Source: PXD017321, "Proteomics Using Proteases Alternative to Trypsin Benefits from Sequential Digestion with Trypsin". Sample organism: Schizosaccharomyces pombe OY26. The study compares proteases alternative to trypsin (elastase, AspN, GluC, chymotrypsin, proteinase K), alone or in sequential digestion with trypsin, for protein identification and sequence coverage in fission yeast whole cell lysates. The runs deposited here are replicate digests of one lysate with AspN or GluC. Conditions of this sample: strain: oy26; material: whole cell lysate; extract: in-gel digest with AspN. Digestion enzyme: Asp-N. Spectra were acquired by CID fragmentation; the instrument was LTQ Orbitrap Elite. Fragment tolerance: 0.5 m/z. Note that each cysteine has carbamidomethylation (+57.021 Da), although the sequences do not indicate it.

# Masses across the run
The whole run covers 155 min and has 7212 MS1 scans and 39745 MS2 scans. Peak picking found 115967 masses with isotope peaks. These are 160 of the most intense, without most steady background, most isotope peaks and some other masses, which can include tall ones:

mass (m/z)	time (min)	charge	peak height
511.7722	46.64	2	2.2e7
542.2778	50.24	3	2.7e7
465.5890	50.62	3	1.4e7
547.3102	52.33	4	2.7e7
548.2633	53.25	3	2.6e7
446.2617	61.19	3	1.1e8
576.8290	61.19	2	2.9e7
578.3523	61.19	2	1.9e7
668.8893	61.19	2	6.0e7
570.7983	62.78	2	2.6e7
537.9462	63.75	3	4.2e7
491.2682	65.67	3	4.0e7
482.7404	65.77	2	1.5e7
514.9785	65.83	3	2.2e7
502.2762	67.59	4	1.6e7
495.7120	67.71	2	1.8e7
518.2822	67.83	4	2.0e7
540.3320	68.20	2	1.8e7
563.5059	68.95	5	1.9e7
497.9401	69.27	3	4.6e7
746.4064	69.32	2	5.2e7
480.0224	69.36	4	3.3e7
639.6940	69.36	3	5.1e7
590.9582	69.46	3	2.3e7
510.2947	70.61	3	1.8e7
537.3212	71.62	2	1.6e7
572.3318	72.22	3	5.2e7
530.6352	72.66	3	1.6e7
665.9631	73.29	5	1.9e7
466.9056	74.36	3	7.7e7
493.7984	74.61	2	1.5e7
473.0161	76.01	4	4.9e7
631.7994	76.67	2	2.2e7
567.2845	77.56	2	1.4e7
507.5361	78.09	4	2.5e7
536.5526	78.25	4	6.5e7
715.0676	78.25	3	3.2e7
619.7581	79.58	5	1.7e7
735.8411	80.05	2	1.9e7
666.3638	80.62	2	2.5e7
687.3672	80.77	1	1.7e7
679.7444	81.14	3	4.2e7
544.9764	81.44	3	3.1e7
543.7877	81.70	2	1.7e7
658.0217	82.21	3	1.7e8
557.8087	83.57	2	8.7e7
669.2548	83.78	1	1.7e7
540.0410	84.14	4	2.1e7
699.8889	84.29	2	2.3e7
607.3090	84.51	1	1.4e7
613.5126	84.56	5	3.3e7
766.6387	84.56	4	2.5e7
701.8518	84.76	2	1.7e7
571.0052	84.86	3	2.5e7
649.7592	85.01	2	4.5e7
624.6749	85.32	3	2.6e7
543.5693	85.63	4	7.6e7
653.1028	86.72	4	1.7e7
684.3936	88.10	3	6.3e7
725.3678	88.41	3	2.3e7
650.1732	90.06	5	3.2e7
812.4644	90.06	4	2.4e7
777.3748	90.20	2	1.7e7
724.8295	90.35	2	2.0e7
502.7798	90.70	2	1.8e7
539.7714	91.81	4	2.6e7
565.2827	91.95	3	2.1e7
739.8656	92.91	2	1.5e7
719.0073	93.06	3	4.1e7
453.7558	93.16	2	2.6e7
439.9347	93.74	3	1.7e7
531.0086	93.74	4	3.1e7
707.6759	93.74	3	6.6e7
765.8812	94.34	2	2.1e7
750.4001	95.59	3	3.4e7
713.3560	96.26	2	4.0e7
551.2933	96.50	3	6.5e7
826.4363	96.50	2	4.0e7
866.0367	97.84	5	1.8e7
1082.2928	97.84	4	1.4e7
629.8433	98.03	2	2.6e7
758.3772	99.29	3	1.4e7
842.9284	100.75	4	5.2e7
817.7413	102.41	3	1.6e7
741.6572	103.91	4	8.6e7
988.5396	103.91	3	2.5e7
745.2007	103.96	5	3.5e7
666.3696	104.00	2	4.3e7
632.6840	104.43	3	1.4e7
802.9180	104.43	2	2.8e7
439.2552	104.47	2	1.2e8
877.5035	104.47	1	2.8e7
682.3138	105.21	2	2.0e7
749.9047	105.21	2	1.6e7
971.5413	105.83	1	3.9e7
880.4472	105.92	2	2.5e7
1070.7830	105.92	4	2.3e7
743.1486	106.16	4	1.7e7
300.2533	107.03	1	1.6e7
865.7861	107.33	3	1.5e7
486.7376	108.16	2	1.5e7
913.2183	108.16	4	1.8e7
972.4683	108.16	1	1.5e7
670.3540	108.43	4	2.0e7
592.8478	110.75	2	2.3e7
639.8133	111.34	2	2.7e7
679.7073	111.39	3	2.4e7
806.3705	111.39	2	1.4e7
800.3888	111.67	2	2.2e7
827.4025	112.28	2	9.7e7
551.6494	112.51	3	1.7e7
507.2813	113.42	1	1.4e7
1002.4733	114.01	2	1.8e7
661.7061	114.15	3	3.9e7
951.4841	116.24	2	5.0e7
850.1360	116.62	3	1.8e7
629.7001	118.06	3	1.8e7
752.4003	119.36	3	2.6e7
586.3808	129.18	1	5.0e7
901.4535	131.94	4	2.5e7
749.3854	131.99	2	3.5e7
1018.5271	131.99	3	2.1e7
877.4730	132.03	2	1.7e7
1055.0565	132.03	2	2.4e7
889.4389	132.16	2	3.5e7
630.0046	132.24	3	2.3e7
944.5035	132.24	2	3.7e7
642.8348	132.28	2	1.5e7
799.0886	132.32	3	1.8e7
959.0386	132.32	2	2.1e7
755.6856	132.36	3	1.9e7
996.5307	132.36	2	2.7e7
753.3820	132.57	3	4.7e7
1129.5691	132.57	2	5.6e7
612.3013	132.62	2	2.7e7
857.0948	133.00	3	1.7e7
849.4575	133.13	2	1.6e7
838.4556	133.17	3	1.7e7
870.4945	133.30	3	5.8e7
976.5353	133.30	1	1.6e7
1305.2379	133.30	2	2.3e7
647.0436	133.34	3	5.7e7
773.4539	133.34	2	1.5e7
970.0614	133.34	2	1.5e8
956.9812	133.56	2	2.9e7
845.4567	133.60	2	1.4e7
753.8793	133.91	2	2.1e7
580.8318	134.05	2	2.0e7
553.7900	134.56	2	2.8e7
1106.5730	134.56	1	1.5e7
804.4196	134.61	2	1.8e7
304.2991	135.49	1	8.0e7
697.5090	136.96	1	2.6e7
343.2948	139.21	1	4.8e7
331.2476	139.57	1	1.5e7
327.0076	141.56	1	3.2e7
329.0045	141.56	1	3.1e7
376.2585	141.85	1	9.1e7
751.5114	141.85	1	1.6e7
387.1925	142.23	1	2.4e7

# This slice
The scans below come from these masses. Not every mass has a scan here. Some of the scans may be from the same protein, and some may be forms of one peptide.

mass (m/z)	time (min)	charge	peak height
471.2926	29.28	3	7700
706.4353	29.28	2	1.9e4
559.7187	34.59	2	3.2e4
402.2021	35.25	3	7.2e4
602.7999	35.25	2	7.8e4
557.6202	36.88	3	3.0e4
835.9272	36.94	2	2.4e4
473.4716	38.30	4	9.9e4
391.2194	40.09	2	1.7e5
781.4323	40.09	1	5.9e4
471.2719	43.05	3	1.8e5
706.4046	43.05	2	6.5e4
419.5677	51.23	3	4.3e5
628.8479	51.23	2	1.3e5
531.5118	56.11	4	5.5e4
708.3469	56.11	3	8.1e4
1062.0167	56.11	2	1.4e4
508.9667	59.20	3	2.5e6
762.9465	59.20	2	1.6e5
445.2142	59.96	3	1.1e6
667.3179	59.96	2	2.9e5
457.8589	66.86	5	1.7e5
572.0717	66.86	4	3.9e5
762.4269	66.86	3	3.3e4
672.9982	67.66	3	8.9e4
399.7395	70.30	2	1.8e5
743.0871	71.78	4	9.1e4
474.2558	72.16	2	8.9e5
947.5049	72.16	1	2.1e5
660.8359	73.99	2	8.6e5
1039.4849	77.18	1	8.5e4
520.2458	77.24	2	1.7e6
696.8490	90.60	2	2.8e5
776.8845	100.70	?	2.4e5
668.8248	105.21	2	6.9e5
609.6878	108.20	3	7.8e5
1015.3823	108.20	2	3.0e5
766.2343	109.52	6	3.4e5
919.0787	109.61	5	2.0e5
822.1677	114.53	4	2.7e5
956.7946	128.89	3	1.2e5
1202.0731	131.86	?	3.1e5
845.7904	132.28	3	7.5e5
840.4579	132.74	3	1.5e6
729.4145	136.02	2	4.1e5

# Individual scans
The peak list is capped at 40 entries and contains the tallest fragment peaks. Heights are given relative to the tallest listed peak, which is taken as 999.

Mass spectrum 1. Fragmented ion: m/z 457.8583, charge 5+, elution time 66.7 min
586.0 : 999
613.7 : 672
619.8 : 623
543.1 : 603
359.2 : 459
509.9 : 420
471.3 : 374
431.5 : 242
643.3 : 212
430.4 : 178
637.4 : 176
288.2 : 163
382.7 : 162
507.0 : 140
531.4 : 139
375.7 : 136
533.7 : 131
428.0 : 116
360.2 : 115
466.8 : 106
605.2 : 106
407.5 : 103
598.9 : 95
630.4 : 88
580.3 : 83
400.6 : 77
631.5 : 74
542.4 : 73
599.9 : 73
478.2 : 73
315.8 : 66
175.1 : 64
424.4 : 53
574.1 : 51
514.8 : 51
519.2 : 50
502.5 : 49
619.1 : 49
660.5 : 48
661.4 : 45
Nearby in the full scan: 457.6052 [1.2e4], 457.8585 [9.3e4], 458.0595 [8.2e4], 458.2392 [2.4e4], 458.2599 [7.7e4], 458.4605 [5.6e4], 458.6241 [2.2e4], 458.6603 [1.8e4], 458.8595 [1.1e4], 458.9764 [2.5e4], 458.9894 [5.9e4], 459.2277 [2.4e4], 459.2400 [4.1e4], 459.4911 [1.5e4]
Interpreted peaks: y1 +R at 175.1 | y2 +I at 288.2 | y3 +A at 359.2 | y4 +A at 430.4 | y5 +T at 531.4 | y6 +E at 660.5 | y11++ at 637.4 | b8++ at 507.0 | b12+++ at 509.9 | b13+++ +V at 543.1 | b14+++ +E at 586.0 | b4 or b10+++ at 428.0 | y6-NH3 or b16+++ at 643.3 | y3 isotope at 360.2
Best match: DKAIKRWNIRNMVETAAIR, 0.99

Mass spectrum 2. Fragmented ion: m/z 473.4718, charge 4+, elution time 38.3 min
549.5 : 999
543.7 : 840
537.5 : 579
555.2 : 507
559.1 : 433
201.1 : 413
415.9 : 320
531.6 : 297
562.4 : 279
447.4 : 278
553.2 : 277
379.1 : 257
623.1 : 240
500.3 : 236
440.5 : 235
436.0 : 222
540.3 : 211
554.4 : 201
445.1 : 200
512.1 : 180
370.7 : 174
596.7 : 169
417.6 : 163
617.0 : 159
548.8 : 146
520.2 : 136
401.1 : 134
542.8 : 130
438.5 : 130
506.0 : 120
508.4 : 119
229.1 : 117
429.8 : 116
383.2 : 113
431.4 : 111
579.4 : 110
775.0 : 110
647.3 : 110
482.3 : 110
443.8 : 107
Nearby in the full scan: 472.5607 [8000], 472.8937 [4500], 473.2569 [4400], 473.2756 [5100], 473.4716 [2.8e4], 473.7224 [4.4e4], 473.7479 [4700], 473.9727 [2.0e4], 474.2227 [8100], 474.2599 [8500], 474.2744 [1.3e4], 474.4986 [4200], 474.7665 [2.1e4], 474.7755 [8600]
Interpreted peaks: none made
Best match: DDITGNSWIEMKPGRDG, 0.60

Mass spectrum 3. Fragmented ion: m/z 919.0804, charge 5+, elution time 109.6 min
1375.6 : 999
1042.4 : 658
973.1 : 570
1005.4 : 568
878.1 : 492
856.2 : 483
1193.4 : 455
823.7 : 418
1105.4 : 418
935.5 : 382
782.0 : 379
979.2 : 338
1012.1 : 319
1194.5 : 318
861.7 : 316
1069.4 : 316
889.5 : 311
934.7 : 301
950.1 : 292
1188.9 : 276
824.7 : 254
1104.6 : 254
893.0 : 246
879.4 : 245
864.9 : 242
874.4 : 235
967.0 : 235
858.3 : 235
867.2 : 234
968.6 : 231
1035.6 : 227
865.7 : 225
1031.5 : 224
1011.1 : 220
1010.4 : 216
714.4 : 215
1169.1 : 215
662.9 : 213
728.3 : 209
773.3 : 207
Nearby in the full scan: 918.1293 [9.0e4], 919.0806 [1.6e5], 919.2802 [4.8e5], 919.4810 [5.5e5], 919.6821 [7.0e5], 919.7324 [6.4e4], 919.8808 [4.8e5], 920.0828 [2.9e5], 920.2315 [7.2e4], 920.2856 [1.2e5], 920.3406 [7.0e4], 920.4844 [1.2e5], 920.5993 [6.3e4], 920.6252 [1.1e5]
Interpreted peaks: y7 at 867.2 | y9 +YY at 1193.4 | y12++ +LQK at 782.0 | y19++ at 1169.1 | b18++ at 1035.6 | b25+++ at 973.1 | b10-H2O or y18++ at 1104.6 | y9 isotope at 1194.5
Best match: DPSKPKRLTVFVAEKFPEWQAQYVALLQKYYNESENKF, 0.90

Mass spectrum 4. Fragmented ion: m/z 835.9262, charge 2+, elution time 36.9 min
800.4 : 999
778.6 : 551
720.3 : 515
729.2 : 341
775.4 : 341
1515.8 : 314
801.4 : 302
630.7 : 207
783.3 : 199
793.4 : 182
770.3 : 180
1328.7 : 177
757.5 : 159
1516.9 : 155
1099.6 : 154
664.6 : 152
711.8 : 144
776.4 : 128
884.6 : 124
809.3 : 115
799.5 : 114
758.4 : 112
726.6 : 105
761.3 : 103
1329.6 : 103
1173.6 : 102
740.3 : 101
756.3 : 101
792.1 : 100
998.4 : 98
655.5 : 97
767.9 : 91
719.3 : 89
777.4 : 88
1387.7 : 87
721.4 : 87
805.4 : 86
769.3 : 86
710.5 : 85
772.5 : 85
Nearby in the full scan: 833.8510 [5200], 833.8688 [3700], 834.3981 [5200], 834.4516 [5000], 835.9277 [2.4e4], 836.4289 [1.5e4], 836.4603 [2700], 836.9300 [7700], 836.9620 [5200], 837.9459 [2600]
Interpreted peaks: y8 at 884.6 | y10 +TN at 1099.6 | y12 +TQ at 1328.7 | y13++ +K at 729.2 | y14++ +V at 778.6 | b11 at 1173.6 | b13 +TL at 1387.7 | b14 +K at 1515.8 | y7 or b7-NH3 at 770.3 | y12 isotope at 1329.6 | b14 isotope at 1516.9
Best match: DVKTQTNNASNTLKH, 0.99

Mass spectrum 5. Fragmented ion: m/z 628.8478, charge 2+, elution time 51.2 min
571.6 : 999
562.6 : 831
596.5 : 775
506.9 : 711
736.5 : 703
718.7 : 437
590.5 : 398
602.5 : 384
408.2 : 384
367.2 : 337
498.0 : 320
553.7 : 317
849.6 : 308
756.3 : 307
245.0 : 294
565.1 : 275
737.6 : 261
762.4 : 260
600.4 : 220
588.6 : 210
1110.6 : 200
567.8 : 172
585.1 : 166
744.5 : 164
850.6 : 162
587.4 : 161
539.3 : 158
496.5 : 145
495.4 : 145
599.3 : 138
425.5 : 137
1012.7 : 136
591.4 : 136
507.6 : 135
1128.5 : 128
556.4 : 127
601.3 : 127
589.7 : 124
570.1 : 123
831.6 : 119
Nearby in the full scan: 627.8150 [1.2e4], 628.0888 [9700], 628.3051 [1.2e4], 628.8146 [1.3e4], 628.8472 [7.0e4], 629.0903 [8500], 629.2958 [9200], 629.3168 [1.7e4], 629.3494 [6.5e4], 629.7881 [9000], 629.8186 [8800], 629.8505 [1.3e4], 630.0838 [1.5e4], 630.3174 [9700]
Interpreted peaks: y3 +GYK at 367.2 | y4 +K at 495.4 | y6 +KL at 736.5 | y7 +L at 849.6 | y7++ at 425.5 | y8 +Y at 1012.7 | y8++ at 506.9 | y9++ +E at 571.6 | b2 +DE at 245.0 | b3 +Y at 408.2 | b6 +LKL at 762.4 | b9 +KGY at 1110.6 | y7-H2O at 831.6 | b6-H2O at 744.5 | y6 isotope at 737.6 | y7 isotope at 850.6
Best match: DEYLKLKGYK, 0.99

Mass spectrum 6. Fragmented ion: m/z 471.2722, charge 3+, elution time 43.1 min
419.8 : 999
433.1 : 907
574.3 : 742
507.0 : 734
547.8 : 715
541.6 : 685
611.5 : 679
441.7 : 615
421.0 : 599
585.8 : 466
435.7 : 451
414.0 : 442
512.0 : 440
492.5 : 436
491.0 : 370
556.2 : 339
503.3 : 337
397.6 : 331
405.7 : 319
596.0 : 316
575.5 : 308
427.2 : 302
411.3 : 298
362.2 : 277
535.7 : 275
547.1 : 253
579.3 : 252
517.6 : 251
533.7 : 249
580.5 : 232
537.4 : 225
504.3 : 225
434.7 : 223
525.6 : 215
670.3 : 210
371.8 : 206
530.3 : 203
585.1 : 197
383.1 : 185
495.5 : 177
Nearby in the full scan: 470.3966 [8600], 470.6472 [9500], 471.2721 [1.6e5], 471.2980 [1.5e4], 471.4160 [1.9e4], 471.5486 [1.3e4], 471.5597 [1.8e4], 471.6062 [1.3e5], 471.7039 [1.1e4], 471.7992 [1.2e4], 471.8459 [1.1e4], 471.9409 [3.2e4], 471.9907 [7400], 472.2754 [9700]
Interpreted peaks: y5 at 503.3 | y6 +A at 574.3 | y8++ +PA at 371.8 | b6 at 670.3 | b8++ +PA at 419.8 | b10++ +AI at 512.0 | b12++ +AK at 611.5 | b5 or y11++ at 556.2 | y6 isotope at 575.5
Best match: DGKRVNPAAIAKTA, 0.99

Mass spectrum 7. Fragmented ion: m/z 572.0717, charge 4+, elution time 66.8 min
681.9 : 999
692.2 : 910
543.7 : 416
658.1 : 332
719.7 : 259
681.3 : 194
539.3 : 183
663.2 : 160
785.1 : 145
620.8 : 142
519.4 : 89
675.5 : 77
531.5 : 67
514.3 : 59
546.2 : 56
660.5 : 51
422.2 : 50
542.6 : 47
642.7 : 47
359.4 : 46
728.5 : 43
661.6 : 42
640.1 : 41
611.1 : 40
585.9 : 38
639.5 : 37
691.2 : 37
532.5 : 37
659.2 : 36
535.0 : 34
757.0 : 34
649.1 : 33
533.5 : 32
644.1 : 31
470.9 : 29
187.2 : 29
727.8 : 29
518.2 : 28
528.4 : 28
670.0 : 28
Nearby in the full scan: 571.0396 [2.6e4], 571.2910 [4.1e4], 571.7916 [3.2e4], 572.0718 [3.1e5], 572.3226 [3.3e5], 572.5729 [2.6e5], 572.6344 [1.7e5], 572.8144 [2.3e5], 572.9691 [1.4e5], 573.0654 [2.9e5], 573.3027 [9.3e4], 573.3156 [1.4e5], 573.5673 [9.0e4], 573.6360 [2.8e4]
Same neutral mass as scan 1, in a different charge state and at about the same time. The peaks in common include scan 1's y3, y5 and y6.
Interpreted peaks: y3 +AIR at 359.4 | y5 +TA at 531.5 | y6 +E at 660.5 | y16+++ at 658.1 | y13-H2O+++ at 519.4 | b5-NH3 at 539.3
Best match: DKAIKRWNIRNMVETAAIR, 0.85

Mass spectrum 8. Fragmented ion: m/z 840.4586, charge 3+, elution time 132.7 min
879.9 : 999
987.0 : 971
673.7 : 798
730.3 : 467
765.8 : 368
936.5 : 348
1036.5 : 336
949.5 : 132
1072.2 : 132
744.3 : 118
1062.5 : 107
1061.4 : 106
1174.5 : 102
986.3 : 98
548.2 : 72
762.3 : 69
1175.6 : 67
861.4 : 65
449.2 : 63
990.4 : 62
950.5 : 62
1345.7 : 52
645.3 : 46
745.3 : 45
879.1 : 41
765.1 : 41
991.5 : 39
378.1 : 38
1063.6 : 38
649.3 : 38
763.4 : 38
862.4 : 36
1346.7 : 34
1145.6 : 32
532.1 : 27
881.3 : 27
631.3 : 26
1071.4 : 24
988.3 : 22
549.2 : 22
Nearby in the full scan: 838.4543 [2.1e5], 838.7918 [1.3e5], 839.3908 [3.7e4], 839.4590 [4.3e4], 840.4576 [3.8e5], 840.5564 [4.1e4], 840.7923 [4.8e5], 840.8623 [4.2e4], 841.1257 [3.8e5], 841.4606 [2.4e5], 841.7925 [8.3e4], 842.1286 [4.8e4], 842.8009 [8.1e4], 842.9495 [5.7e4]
Interpreted peaks: y8 at 949.5 | y9 +L at 1062.5 | y12 +PSV at 1345.7 | y12++ at 673.7 | y13++ +L at 730.3 | y14++ +A at 765.8 | y16++ +VE at 879.9 | y17++ +L at 936.5 | y18++ +T at 987.0 | y19++ +V at 1036.5 | y20++ +A at 1071.4 | y21++ +F at 1145.6 | b3 +DDF at 378.1 | b4 +A at 449.2 | b5 +V at 548.2 | b6 +T at 649.3 | b7 +L at 762.3 | b8 +V at 861.4 | b9 +E at 990.4 | b10 +A at 1061.4 | b11 +L at 1174.5 | b7-H2O at 744.3 | b5 isotope at 549.2 | b7-H2O isotope at 745.3 | b7 isotope at 763.4 | b8 isotope at 862.4 | y8 isotope at 950.5 | b9 isotope at 991.5 | y9 isotope at 1063.6 | b11 isotope at 1175.6 | y12 isotope at 1346.7
Best match: DDFAVTLVEALPSVLPMFSAKLR, 0.99

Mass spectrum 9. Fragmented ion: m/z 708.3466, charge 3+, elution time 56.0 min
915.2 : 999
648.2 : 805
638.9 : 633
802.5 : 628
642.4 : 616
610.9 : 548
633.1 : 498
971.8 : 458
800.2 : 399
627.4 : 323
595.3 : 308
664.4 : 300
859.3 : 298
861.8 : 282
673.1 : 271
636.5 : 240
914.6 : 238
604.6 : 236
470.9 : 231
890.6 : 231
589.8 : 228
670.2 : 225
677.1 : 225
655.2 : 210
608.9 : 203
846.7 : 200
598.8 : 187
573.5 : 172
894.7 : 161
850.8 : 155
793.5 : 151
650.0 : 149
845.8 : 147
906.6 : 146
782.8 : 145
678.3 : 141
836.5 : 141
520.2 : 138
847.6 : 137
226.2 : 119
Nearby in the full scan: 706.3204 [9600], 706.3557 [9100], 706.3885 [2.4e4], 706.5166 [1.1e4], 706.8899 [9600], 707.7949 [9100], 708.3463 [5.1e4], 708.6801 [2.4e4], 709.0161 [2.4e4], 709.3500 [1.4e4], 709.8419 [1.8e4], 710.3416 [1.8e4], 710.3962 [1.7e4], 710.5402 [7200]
Interpreted peaks: y4 at 520.2 | y10++ at 589.8 | y13++ +EQE at 782.8 | y15++ +SK at 890.6 | b14++ at 802.5 | b15++ +P at 850.8 | b16++ +Q at 915.2 | b17++ +L at 971.8 | b17+++ at 648.2 | b11-H2O++ at 650.0 | b14-H2O++ at 793.5 | b6-H2O or y17+++ at 670.2
Best match: DDLSKEQESRKESAPQLY, 0.99

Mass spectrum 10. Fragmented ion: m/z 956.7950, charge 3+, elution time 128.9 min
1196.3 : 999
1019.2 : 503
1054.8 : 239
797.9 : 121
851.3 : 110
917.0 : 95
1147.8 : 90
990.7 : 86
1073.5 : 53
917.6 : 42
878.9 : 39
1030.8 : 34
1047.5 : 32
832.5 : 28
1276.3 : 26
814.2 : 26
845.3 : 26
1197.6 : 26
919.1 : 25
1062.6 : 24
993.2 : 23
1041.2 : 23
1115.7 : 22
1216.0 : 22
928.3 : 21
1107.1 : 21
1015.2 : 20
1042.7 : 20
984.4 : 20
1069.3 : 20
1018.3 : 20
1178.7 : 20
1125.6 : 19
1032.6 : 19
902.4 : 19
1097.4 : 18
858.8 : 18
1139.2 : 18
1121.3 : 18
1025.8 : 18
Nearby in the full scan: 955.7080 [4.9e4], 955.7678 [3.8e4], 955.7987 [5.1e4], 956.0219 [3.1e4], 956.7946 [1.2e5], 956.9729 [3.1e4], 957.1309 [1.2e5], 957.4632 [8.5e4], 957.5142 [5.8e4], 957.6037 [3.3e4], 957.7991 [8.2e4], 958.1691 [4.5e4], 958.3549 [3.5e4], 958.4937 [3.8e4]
Interpreted peaks: y16++ at 917.0 | y17++ +F at 990.7 | y18++ +G at 1019.2 | y19++ +A at 1054.8 | y20++ +W at 1147.8 | y21++ +P at 1196.3 | y21+++ at 797.9 | y22++ +C at 1276.3 | y22+++ at 851.3 | b7-H2O at 814.2
Best match: DTTCPWAGFPVDVALIECSERFGLK, 0.90

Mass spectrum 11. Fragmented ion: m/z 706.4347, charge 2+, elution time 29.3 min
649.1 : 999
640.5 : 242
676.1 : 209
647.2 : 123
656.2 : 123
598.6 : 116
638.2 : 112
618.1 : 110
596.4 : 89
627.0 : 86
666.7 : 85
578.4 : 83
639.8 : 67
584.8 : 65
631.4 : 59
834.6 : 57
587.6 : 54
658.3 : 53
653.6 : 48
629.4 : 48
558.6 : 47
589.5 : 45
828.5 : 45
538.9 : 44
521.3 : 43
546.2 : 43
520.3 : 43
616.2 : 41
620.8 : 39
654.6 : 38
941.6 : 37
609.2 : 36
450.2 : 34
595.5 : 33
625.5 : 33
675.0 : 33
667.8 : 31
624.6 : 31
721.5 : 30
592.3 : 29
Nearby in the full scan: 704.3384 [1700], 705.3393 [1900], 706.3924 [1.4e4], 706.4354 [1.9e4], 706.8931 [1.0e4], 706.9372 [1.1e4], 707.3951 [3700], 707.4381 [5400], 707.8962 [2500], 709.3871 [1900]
Interpreted peaks: y4 at 450.2 | y5 +K at 578.4 | y7 +HI at 828.5 | y8 +I at 941.6 | y11++ +KKV at 649.1 | b6 at 721.5 | b7 +I at 834.6 | b10++ +KKT at 596.4 | b11++ +T at 647.2
Best match: DKKVIHIKKTTT, 0.99

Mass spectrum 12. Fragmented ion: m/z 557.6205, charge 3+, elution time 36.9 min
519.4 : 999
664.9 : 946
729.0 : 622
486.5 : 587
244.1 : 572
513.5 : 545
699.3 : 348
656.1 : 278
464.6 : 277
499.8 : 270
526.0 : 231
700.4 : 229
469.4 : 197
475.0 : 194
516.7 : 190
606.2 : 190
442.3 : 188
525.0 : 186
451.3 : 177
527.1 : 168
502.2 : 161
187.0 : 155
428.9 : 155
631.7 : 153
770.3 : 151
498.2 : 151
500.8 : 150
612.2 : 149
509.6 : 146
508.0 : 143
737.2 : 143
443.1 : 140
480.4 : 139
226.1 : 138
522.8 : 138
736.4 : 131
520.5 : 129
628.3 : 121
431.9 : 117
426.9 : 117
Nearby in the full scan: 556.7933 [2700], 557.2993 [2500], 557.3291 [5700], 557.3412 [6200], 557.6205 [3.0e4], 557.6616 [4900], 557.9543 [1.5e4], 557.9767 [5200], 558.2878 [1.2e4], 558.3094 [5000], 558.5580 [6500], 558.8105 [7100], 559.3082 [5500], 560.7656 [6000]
Interpreted peaks: y4 at 498.2 | y5 +N at 612.2 | y6 +S at 699.3 | y9++ +NNA at 499.8 | y12++ +TQT at 664.9 | y13++ +K at 729.0 | y14+++ +V at 519.4 | b8++ at 451.3 | y4-H2O or y13-H2O+++ at 480.4 | y13+++ or b9++ at 486.5
Best match: DVKTQTNNASNTLKH, 0.99

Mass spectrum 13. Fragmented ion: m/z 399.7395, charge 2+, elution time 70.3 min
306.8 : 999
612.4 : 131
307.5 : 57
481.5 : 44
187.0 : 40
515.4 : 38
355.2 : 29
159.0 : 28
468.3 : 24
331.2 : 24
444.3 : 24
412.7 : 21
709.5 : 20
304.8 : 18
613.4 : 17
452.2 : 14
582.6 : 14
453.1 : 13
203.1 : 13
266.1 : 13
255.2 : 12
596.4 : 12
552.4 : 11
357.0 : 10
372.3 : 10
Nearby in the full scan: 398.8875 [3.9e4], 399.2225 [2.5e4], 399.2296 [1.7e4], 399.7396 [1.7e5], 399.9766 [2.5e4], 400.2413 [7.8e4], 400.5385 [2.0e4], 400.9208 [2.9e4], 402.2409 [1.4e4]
Interpreted peaks: y3 +KLA at 331.2 | y4 +L at 444.3 | y5 +A at 515.4 | y6 +P at 612.4 | y6++ at 306.8 | b2 +DA at 187.0 | b4 +PA at 355.2 | b5 +L at 468.3 | b6 +K at 596.4 | b7 +L at 709.5 | a2 at 159.0 | y6 isotope at 613.4
Best match: DAPALKLA, 0.99

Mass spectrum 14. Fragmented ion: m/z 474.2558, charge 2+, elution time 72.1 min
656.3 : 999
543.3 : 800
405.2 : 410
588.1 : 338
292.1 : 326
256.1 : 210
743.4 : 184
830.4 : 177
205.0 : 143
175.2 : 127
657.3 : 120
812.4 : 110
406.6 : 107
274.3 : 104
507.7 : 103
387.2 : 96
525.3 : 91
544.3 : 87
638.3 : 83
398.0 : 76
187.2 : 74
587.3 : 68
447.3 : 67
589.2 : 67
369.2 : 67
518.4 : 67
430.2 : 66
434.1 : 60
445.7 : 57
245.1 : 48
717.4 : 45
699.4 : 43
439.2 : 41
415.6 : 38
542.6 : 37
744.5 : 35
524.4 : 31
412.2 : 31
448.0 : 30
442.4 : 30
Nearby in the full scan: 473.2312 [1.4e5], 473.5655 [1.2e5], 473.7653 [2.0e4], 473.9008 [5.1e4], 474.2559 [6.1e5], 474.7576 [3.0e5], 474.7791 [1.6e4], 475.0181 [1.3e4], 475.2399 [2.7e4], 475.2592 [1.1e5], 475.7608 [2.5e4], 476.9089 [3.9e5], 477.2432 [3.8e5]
Interpreted peaks: y2 +SV at 205.0 | y3 +S at 292.1 | y4 +I at 405.2 | y5 +I at 518.4 | y7 +KA at 717.4 | b4 at 430.2 | b5 +I at 543.3 | b6 +I at 656.3 | b7 +S at 743.4 | b8 +S at 830.4 | y4-H2O at 387.2 | y7-H2O at 699.4 | b4-H2O at 412.2 | b5-H2O at 525.3 | b6-H2O at 638.3 | b8-H2O at 812.4 | b5 isotope at 544.3 | b6 isotope at 657.3 | b7 isotope at 744.5
Best match: DDKAIISSV, 0.99

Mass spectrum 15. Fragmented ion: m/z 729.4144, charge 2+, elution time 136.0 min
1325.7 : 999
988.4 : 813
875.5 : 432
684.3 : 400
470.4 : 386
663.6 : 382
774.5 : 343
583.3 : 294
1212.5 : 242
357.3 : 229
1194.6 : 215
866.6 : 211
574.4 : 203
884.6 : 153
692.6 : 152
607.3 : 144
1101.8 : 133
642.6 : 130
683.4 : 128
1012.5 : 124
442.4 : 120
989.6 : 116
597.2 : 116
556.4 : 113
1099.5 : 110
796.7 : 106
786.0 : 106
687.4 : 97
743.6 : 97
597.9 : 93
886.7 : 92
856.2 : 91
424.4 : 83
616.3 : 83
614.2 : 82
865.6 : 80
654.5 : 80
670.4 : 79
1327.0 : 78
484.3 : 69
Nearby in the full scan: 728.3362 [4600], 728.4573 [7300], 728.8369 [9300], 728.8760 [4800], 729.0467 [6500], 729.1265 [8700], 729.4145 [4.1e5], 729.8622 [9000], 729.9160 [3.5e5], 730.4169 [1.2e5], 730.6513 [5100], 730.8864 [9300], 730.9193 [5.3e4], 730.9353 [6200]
Interpreted peaks: y5 at 574.4 | y6 +I at 687.4 | y7 +S at 774.5 | y8 +T at 875.5 | y9 +L at 988.4 | y10 +I at 1101.8 | b4 at 357.3 | b5 +I at 470.4 | b6 +L at 583.3 | b7 +T at 684.3 | b9 +SI at 884.6 | b10 +Q at 1012.5 | b11 +S at 1099.5 | b12 +L at 1212.5 | b13 +L at 1325.7 | y5-H2O at 556.4 | y6-NH3 at 670.4 | b9-H2O at 866.6 | b12-H2O at 1194.6 | a5 at 442.4 | y9 isotope at 989.6
Best match: DVAAILTSIQSLLN, 0.99

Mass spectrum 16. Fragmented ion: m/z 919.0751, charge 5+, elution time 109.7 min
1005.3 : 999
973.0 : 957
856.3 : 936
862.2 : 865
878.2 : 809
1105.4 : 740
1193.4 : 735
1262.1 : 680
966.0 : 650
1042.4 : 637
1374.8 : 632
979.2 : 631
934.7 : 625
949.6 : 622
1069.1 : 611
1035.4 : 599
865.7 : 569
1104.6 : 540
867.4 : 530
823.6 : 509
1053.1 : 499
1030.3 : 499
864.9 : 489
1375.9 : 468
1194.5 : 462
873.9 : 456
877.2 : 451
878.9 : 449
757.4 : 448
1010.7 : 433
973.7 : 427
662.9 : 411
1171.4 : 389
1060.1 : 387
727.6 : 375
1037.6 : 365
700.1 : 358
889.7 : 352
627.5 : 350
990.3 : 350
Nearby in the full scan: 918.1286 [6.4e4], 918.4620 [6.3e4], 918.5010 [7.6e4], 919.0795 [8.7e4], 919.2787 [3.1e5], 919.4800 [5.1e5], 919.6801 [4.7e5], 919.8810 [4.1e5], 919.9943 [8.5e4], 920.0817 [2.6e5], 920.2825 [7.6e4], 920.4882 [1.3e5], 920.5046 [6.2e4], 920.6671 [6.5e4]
Interpreted peaks: y7 at 867.4 | y8 +Y at 1030.3 | y9 +Y at 1193.4 | y22++ at 1374.8 | y23+++ +F at 966.0 | y9 isotope at 1194.5
Best match: DPSKPKRLTVFVAEKFPEWQAQYVALLQKYYNESENKF, 0.90

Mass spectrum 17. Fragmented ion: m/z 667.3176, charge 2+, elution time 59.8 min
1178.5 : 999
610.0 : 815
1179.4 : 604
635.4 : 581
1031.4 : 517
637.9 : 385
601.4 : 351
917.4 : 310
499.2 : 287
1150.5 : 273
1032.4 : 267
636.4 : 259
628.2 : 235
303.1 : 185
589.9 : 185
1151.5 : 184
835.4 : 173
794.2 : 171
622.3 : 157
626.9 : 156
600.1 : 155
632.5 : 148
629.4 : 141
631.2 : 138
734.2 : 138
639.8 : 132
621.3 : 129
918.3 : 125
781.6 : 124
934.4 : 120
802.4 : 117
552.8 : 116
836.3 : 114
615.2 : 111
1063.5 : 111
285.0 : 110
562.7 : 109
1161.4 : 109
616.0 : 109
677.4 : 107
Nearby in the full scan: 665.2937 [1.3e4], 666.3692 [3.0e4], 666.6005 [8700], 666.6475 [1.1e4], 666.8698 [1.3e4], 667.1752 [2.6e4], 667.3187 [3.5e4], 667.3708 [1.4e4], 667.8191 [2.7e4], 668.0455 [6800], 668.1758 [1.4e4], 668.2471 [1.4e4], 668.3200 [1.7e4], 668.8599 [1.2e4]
Interpreted peaks: y2 +FH at 303.1 | y5 +PYN at 677.4 | y6 +G at 734.2 | y7 +T at 835.4 | y9++ +LR at 552.8 | y10++ +N at 610.0 | b4 at 499.2 | b5 +T at 600.1 | b8 +GPY at 917.4 | b9 +N at 1031.4 | b10 +F at 1178.5 | b10++ at 589.9 | y2-H2O at 285.0 | b10-NH3 at 1161.4 | a10 at 1150.5 | y7 isotope at 836.3 | b8 isotope at 918.3 | b9 isotope at 1032.4 | b10 isotope at 1179.4
Best match: DNLRTGPYNFH, 0.99

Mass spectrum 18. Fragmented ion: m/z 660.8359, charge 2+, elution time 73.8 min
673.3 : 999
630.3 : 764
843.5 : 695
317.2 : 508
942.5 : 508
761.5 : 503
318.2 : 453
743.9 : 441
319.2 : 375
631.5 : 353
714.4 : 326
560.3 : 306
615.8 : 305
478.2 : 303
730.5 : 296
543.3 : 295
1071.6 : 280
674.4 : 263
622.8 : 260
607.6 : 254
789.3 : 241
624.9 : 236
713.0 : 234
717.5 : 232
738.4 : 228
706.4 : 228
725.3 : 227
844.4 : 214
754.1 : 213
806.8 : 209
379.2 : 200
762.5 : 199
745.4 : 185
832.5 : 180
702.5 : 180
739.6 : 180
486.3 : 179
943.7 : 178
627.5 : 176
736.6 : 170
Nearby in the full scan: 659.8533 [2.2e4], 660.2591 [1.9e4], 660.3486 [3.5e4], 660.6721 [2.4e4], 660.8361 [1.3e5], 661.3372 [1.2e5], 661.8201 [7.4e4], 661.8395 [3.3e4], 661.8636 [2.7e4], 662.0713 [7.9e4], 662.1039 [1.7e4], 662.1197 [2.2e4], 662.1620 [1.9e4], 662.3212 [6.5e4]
Interpreted peaks: y4 at 379.2 | y5 +V at 478.2 | y8 +IGL at 761.5 | y9 +A at 832.5 | b6 at 560.3 | b7 +I at 673.3 | b8 +G at 730.5 | b9 +L at 843.5 | b10 +V at 942.5 | b11 +E at 1071.6 | b6-NH3 at 543.3 | b7 isotope at 674.4 | y8 isotope at 762.5 | b9 isotope at 844.4 | b10 isotope at 943.7
Best match: DKSSAAIGLVESGS, 0.99

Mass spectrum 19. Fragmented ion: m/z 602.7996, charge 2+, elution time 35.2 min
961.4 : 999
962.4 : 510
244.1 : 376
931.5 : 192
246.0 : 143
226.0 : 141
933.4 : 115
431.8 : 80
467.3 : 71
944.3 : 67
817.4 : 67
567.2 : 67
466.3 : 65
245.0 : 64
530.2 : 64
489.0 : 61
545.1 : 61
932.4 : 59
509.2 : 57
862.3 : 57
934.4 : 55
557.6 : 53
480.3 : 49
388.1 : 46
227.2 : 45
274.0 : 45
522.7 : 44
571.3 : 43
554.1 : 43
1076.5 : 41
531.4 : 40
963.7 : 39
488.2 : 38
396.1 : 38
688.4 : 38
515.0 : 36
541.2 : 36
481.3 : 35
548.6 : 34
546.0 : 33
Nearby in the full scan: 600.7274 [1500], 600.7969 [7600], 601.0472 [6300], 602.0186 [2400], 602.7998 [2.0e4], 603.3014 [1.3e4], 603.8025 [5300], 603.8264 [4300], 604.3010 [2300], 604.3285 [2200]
Interpreted peaks: y2 +PK at 244.1 | y7 at 817.4 | y8 +N at 931.5 | y8++ at 466.3 | b2 +CI at 274.0 | b3 +N at 388.1 | b7 at 862.3 | b7++ at 431.8 | b8 +V at 961.4 | y2-H2O at 226.0 | b4-H2O at 530.2 | b8-NH3 at 944.3 | a2 at 246.0 | a8 at 933.4 | y8 isotope at 932.4 | b8 isotope at 962.4
Best match: CINCSRAVPK, 0.99

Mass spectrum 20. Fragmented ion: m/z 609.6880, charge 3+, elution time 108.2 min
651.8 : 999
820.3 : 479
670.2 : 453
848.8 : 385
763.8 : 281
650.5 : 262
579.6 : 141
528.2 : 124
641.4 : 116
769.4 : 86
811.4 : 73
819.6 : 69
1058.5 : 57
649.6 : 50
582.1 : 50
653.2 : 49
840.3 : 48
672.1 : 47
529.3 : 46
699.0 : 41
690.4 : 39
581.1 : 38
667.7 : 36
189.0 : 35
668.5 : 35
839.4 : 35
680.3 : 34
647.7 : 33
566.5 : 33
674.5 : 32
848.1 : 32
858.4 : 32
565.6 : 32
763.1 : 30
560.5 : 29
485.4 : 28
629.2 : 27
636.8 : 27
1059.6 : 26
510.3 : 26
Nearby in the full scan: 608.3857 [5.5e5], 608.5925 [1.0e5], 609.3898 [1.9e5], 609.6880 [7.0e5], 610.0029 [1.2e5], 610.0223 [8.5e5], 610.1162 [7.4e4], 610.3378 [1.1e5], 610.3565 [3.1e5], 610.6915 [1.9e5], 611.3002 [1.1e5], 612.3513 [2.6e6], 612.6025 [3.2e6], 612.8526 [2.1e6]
Interpreted peaks: y2 +GL at 189.0 | y5 +PEL at 528.2 | y6 +I at 641.4 | y7 +K at 769.4 | y9++ +SL at 485.4 | b8 at 858.4 | b10 +SL at 1058.5 | b12++ +KI at 650.5 | b13++ +P at 699.0 | b14++ +E at 763.8 | b15++ +L at 820.3 | b16++ +G at 848.8 | y5-H2O at 510.3 | b16-H2O++ at 839.4 | b10 isotope at 1059.6
Best match: DILKSETASLKIPELGL, 0.99

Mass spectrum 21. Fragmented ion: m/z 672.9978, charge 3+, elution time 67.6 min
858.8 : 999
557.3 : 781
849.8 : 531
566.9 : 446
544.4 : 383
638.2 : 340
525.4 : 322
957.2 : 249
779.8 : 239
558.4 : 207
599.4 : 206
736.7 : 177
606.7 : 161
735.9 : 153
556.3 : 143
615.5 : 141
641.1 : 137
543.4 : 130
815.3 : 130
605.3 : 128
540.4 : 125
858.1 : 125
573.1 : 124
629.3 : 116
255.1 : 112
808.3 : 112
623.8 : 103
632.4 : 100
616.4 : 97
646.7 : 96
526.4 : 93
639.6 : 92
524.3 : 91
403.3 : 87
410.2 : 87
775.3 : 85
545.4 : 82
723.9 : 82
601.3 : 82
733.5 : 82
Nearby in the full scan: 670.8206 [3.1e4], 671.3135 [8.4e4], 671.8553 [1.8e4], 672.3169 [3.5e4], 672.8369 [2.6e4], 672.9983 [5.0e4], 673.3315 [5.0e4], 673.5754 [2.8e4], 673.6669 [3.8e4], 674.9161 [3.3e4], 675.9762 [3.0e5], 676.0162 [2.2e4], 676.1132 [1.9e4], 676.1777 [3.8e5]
Interpreted peaks: b8++ at 525.4 | b13++ at 735.9 | b14++ +S at 779.8 | b15++ +A at 815.3 | b16++ +S at 858.8 | b17+++ +P at 605.3 | b18+++ +V at 638.2
Best match: DFKRMQQDPPAGVSASPVS, 0.65

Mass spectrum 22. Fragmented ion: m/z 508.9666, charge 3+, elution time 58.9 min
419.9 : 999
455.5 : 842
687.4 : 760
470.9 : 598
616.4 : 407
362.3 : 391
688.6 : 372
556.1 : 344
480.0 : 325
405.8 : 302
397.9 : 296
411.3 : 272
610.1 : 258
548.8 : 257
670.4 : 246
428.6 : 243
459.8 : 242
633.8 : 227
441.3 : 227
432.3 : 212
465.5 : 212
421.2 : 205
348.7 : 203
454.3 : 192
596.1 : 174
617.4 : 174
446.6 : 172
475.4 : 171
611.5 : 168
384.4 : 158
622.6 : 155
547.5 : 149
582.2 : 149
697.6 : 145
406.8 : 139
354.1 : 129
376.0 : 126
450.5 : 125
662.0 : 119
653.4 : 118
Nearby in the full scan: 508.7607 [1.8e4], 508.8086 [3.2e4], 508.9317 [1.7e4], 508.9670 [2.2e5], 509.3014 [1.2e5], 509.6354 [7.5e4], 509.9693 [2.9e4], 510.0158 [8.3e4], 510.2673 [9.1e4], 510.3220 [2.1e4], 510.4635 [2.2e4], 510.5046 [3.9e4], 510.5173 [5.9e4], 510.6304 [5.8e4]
Relative to scan 6, this peptide measures about 113.08 Da heavier. Recurring here: scan 6's b6, b8++ and b12++. Shifted by that mass: that scan's y5 to 616.4 (y6 here), y6 to 687.4 (y7 here).
Interpreted peaks: y4 at 432.3 | y6 +IA at 616.4 | y7 +A at 687.4 | y14+++ at 470.9 | b6 at 670.4 | b7++ +P at 384.4 | b8++ +A at 419.9 | b9++ +A at 455.5 | b11++ +IA at 547.5 | b12++ +K at 611.5 | b13++ +T at 662.0 | b14++ +A at 697.6 | y6 isotope at 617.4
Best match: DGKRVNPAAIAKTAL, 0.99

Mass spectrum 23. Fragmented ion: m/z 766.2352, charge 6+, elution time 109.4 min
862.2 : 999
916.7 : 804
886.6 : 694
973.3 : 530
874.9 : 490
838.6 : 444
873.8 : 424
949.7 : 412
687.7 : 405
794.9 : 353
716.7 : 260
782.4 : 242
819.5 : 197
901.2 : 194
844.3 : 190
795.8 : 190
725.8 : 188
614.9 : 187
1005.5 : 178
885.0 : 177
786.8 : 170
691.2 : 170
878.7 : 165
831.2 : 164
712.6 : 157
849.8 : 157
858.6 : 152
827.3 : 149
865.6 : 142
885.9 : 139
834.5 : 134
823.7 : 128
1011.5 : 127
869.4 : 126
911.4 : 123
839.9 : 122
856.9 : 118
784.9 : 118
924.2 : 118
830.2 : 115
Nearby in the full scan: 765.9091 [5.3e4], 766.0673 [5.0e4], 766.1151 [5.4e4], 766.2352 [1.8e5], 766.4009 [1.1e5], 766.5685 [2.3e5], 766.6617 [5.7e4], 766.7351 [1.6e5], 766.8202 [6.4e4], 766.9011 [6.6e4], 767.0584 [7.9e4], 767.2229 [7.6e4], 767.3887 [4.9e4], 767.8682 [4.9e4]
Interpreted peaks: y13++ at 838.6 | b14++ at 784.9
Best match: DPSKPKRLTVFVAEKFPEWQAQYVALLQKYYNESENKF selected as M+1, 0.80

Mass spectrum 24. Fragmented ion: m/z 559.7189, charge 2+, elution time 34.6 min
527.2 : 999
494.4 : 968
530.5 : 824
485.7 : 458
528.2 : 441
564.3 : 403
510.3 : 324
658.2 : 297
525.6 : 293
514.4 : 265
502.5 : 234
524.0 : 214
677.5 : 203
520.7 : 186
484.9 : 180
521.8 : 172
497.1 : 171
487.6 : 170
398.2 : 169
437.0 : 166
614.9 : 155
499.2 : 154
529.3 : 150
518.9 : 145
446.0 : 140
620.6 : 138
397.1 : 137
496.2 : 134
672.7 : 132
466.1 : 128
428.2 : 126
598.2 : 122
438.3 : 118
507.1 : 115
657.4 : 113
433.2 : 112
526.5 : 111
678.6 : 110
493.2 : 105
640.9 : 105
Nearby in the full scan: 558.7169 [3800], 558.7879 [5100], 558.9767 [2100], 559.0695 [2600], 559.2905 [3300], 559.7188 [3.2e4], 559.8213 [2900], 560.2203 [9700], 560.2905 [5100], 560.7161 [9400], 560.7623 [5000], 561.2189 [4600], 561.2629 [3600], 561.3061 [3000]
Interpreted peaks: none made
Best match: no confident match

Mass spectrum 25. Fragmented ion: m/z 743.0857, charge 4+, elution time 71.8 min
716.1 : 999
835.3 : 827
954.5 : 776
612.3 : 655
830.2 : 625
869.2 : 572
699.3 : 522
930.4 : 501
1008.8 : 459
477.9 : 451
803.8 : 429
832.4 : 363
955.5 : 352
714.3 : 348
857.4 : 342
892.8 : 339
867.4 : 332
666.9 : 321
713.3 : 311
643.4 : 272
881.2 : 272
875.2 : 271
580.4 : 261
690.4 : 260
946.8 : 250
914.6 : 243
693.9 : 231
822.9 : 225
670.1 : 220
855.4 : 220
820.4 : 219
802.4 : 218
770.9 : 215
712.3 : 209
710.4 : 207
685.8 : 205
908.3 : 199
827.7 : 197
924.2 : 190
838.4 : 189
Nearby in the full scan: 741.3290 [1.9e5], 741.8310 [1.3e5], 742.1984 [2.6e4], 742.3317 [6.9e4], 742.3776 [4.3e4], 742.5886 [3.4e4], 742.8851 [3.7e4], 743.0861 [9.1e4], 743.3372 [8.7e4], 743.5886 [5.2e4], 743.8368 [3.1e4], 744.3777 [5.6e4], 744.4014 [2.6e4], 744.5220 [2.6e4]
Interpreted peaks: none made
Best match: none found

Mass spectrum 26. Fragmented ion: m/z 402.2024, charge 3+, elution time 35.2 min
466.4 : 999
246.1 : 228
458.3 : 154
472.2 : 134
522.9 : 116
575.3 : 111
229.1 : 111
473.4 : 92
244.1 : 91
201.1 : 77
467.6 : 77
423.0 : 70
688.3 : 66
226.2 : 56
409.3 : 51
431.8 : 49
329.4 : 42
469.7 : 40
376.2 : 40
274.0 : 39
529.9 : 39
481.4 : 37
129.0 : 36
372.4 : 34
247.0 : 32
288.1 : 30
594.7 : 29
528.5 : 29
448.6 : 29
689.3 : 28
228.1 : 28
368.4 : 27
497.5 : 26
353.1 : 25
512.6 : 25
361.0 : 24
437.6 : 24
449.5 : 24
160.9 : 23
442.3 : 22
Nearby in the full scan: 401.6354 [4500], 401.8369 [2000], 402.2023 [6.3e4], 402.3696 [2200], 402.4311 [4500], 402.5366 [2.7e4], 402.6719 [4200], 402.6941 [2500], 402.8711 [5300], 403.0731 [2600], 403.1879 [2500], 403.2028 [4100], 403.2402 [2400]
Same neutral mass as scan 19, at another charge and at about the same time. Recurring here: scan 19's b2, b7++, y2 and y8++.
Interpreted peaks: y2 +PK at 244.1 | y6++ at 329.4 | y7++ +C at 409.3 | y8++ +N at 466.4 | y9++ +I at 522.9 | b2 +CI at 274.0 | b7++ at 431.8 | b8++ +V at 481.4 | b9++ +P at 529.9 | y2-H2O at 226.2 | b8-H2O++ at 472.2 | a2 at 246.1
Best match: CINCSRAVPK, 0.99

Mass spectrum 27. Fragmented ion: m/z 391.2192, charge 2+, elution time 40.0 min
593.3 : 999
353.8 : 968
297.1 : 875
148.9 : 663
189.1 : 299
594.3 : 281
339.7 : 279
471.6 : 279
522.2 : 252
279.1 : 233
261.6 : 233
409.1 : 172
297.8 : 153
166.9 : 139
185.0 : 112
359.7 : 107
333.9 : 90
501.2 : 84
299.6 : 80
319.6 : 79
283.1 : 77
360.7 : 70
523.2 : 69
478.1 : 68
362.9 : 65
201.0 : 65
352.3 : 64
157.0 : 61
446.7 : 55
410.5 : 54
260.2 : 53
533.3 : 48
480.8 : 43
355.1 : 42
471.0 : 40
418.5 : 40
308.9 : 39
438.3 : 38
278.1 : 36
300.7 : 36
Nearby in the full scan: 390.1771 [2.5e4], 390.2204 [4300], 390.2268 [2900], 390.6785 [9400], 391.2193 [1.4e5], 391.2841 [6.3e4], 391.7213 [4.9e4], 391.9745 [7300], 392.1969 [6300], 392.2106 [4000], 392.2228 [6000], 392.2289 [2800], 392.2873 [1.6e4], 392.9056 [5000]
Interpreted peaks: y2 +LG at 189.1 | y3 +A at 260.2 | y6++ +RHI at 333.9 | b3 +DRH at 409.1 | b4 +I at 522.2 | b4++ at 261.6 | b5 +A at 593.3 | b5++ at 297.1 | b6++ +L at 353.8 | b4 isotope at 523.2 | b5 isotope at 594.3
Best match: DRHIALG, 0.99

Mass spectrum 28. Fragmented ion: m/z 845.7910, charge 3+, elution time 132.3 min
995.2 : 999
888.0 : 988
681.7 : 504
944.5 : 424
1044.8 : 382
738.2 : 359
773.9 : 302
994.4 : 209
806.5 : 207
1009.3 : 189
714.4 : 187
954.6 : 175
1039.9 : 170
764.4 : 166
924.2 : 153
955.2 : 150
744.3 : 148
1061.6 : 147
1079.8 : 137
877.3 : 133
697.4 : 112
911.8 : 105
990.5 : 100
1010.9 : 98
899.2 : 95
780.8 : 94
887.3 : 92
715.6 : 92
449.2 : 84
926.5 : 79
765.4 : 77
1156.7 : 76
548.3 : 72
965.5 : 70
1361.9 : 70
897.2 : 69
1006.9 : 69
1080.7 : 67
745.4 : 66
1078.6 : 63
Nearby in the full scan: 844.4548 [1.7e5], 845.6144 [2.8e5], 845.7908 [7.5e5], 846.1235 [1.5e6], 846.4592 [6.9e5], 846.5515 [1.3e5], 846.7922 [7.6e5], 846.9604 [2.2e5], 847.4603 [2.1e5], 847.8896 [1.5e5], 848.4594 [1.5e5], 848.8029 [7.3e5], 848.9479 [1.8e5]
Against scan 8, this peptide measures about 16.00 Da heavier. Recurring here: scan 8's b4, b5 and b9. Moved by the same mass, divided by the ion's charge: that scan's y8 to 965.5, y9 to 1078.6, y12 to 1361.9, y12++ to 681.7, y13++ to 738.2.
Interpreted peaks: y8 at 965.5 | y9 +L at 1078.6 | y12 +PSV at 1361.9 | y12++ at 681.7 | y13++ +L at 738.2 | y14++ +A at 773.9 | y16++ +VE at 887.3 | y17++ +L at 944.5 | y18++ +T at 994.4 | y20++ +AV at 1079.8 | b4 at 449.2 | b5 +V at 548.3 | b9 at 990.5 | y14-H2O++ at 764.4 | b7-H2O at 744.3 | b11-H2O at 1156.7 | b17-H2O++ at 899.2 | b10 or y9-NH3 at 1061.6 | b7-H2O isotope at 745.4
Best match: DDFAVTLVEALPSVLPM(ox)FSAKLR, 0.90

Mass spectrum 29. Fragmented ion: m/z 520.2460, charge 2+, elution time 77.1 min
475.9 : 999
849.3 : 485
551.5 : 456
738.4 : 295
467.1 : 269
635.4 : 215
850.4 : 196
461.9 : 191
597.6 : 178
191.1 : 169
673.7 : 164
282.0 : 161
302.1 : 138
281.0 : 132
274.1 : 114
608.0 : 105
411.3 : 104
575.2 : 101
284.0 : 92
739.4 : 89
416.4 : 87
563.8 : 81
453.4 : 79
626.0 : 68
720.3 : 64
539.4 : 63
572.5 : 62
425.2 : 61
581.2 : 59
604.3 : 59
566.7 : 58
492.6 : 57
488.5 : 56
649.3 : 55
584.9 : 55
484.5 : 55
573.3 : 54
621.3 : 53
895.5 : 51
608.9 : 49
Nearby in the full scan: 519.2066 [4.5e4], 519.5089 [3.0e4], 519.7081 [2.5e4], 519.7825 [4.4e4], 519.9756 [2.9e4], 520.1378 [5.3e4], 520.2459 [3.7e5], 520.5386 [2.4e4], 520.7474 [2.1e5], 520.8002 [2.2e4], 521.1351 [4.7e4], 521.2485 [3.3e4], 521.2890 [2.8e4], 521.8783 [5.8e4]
Interpreted peaks: y2 +TA at 191.1 | y5 +REV at 575.2 | y6 +Y at 738.4 | b2 +DW at 302.1 | b4 +YR at 621.3 | b6 +EV at 849.3 | b6++ at 425.2 | b7++ +T at 475.9 | y6-H2O at 720.3 | b2-H2O at 284.0 | b4-NH3 at 604.3 | a2 at 274.1 | y6 isotope at 739.4 | b6 isotope at 850.4
Best match: DWYREVTA, 0.99

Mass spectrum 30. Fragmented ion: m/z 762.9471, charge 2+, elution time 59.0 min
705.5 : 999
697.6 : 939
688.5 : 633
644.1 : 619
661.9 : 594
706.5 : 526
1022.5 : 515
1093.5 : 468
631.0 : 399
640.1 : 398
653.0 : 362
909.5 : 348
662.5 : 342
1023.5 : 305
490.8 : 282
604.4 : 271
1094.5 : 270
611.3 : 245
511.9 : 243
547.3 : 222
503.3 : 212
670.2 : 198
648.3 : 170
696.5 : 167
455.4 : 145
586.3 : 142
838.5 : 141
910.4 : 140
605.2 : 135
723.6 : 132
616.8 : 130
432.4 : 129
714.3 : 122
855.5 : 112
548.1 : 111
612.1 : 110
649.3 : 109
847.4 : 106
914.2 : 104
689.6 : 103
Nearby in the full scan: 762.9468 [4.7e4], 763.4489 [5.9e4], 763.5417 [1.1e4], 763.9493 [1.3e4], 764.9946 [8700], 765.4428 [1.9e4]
Same neutral mass as scan 22, at another charge and at about the same time. The peaks in common include that scan's b6, b11++, b12++, b13++ and b14++.
Interpreted peaks: y5 at 503.3 | y9 at 855.5 | y14++ at 705.5 | b6 at 670.2 | b9 +PAA at 909.5 | b10 +I at 1022.5 | b10++ at 511.9 | b11 +A at 1093.5 | b11++ at 547.3 | b12++ +K at 611.3 | b13++ +T at 661.9 | b14++ +A at 697.6 | b8 or y9-NH3 at 838.5 | b9 isotope at 910.4 | b10 isotope at 1023.5 | b11 isotope at 1094.5
Best match: DGKRVNPAAIAKTAL, 0.99

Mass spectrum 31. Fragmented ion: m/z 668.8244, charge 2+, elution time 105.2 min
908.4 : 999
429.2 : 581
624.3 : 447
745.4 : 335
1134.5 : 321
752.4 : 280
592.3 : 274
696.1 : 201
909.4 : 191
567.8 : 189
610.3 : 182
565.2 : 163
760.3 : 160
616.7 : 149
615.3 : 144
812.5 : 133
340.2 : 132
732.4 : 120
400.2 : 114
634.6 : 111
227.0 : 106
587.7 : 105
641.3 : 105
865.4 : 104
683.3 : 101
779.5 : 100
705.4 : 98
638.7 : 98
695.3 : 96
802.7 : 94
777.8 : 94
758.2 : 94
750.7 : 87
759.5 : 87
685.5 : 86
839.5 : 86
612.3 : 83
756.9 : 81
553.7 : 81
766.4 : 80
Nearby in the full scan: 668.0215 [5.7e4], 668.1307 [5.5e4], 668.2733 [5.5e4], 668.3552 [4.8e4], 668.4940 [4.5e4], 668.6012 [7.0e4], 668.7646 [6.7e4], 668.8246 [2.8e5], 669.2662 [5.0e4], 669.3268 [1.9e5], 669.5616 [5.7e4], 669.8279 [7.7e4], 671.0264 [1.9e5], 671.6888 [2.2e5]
Interpreted peaks: y4 at 429.2 | y5 +Y at 592.3 | y7 +SW at 865.4 | y9++ +LK at 553.7 | b6 at 745.4 | b7 +Y at 908.4 | b9 +PE at 1134.5 | b9++ at 567.8 | b10++ +L at 624.3 | y6-H2O at 760.3 | b7 isotope at 909.4
Best match: DDLKSWYPELA, 0.99

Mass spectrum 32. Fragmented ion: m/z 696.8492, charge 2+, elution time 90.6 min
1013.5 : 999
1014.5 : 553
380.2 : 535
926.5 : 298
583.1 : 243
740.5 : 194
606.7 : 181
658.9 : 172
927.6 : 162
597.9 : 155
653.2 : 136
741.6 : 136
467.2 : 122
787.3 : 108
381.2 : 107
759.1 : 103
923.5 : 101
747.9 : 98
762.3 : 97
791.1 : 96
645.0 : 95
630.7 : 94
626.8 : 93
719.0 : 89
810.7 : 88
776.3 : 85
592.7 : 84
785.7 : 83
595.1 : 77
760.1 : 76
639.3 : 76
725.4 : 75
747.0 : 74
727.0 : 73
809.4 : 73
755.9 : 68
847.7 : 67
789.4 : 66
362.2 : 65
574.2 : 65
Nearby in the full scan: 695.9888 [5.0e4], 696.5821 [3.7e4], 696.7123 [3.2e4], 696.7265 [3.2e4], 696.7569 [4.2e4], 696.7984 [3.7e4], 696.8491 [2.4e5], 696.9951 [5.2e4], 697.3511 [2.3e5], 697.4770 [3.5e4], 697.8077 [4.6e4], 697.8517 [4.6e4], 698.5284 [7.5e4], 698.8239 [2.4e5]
Interpreted peaks: y3 +PTY at 380.2 | y4 +S at 467.2 | y6 +RW at 809.4 | y7 +N at 923.5 | y9++ +LQ at 583.1 | y10++ +I at 639.3 | b6 at 740.5 | b7 +W at 926.5 | b8 +S at 1013.5 | y3-H2O at 362.2 | y3 isotope at 381.2 | b7 isotope at 927.6 | b8 isotope at 1014.5
Best match: DILQNRWSPTY, 0.99

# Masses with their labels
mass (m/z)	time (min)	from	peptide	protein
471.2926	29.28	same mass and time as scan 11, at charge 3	DKKVIHIKKTTT	SPAC3A11.07
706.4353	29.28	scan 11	DKKVIHIKKTTT	SPAC3A11.07
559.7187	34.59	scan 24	no label	-
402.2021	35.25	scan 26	CINCSRAVPK	rps2601 (or a close relative)
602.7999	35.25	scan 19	CINCSRAVPK	rps2601 (or a close relative)
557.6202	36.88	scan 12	DVKTQTNNASNTLKH	zpr1
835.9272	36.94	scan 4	DVKTQTNNASNTLKH	zpr1
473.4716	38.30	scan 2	DDITGNSWIEMKPGRDG (uncertain)	zpr1, if the peptide is right
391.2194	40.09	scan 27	DRHIALG	SPAC3A11.07
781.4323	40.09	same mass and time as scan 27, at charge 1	DRHIALG	SPAC3A11.07
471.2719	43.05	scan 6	DGKRVNPAAIAKTA	rps2601
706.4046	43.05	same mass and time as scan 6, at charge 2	DGKRVNPAAIAKTA	rps2601
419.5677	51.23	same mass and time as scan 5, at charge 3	DEYLKLKGYK	SPAC3A11.07
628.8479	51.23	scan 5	DEYLKLKGYK	SPAC3A11.07
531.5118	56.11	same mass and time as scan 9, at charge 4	DDLSKEQESRKESAPQLY	zpr1
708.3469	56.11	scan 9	DDLSKEQESRKESAPQLY	zpr1
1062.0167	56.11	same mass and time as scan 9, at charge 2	DDLSKEQESRKESAPQLY	zpr1
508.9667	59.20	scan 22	DGKRVNPAAIAKTAL	rps2601
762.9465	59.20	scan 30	DGKRVNPAAIAKTAL	rps2601
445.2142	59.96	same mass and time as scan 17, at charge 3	DNLRTGPYNFH	lrs1
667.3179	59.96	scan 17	DNLRTGPYNFH	lrs1
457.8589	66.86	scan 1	DKAIKRWNIRNMVETAAIR	rps2601
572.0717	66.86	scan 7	DKAIKRWNIRNMVETAAIR	rps2601
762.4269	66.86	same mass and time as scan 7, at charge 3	DKAIKRWNIRNMVETAAIR	rps2601
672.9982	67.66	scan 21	DFKRMQQDPPAGVSASPVS (uncertain)	rhp6, if the peptide is right
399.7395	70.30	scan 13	DAPALKLA	pmr1
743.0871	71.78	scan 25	no label	-
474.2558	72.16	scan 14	DDKAIISSV	lrs1
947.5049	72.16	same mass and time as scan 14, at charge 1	DDKAIISSV	lrs1
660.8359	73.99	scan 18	DKSSAAIGLVESGS	lrs1
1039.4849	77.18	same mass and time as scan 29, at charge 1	DWYREVTA	lrs1
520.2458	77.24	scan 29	DWYREVTA	lrs1
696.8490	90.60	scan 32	DILQNRWSPTY	rhp6
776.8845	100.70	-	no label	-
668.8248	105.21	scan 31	DDLKSWYPELA	SPAC3A11.07
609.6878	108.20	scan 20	DILKSETASLKIPELGL	zpr1
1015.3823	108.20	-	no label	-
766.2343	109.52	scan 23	DPSKPKRLTVFVAEKFPEWQAQYVALLQKYYNESENKF selected as M+1 (uncertain)	lrs1, if the peptide is right
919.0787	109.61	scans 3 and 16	DPSKPKRLTVFVAEKFPEWQAQYVALLQKYYNESENKF	lrs1
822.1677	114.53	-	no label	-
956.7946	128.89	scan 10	DTTCPWAGFPVDVALIECSERFGLK	pmr1
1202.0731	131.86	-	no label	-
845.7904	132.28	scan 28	DDFAVTLVEALPSVLPM(ox)FSAKLR	SPAC3A11.07
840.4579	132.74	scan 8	DDFAVTLVEALPSVLPMFSAKLR	SPAC3A11.07
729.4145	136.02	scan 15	DVAAILTSIQSLLN	rhp6

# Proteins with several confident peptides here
- Scans 1, 6, 7, 19, 22, 26 and 30: 4 peptides of Small ribosomal subunit protein eS26A (rps2601, Q9UT56). These scans cover residues 23-51 and 106-120 of its 120 residues. 1 of the peptides could also come from a close relative.
- Scans 3, 14, 16, 17, 18 and 29: 5 peptides of Putative leucine--tRNA ligase, cytoplasmic (lrs1, Q10490). These scans cover residues 803-813, 853-860, 953-999 and 1069-1082 of its 1111 residues. Scan 23 may belong here too.
- Scans 4, 9, 12 and 20: 3 peptides of Zinc finger chaperone zpr1 (zpr1, O13724). These scans cover residues 140-157, 226-240 and 324-340 of its 459 residues. Scan 2 may belong here too.
- Scans 5, 8, 11, 27, 28 and 31: 5 peptides of Probable NADH-ubiquinone oxidoreductase C3A11.07, mitochondrial (SPAC3A11.07, O14121). These scans cover residues 173-184, 279-312, 392-401 and 446-452 of its 551 residues.
- Scans 10 and 13: 2 peptides of Calcium-transporting ATPase 1 (pmr1, O59868). These scans cover residues 395-419 and 631-638 of its 899 residues.
- Scans 15 and 32: 2 peptides of Ubiquitin-conjugating enzyme E2 2 (rhp6, P23566). These scans cover residues 90-114 of its 151 residues. Scan 21 may belong here too.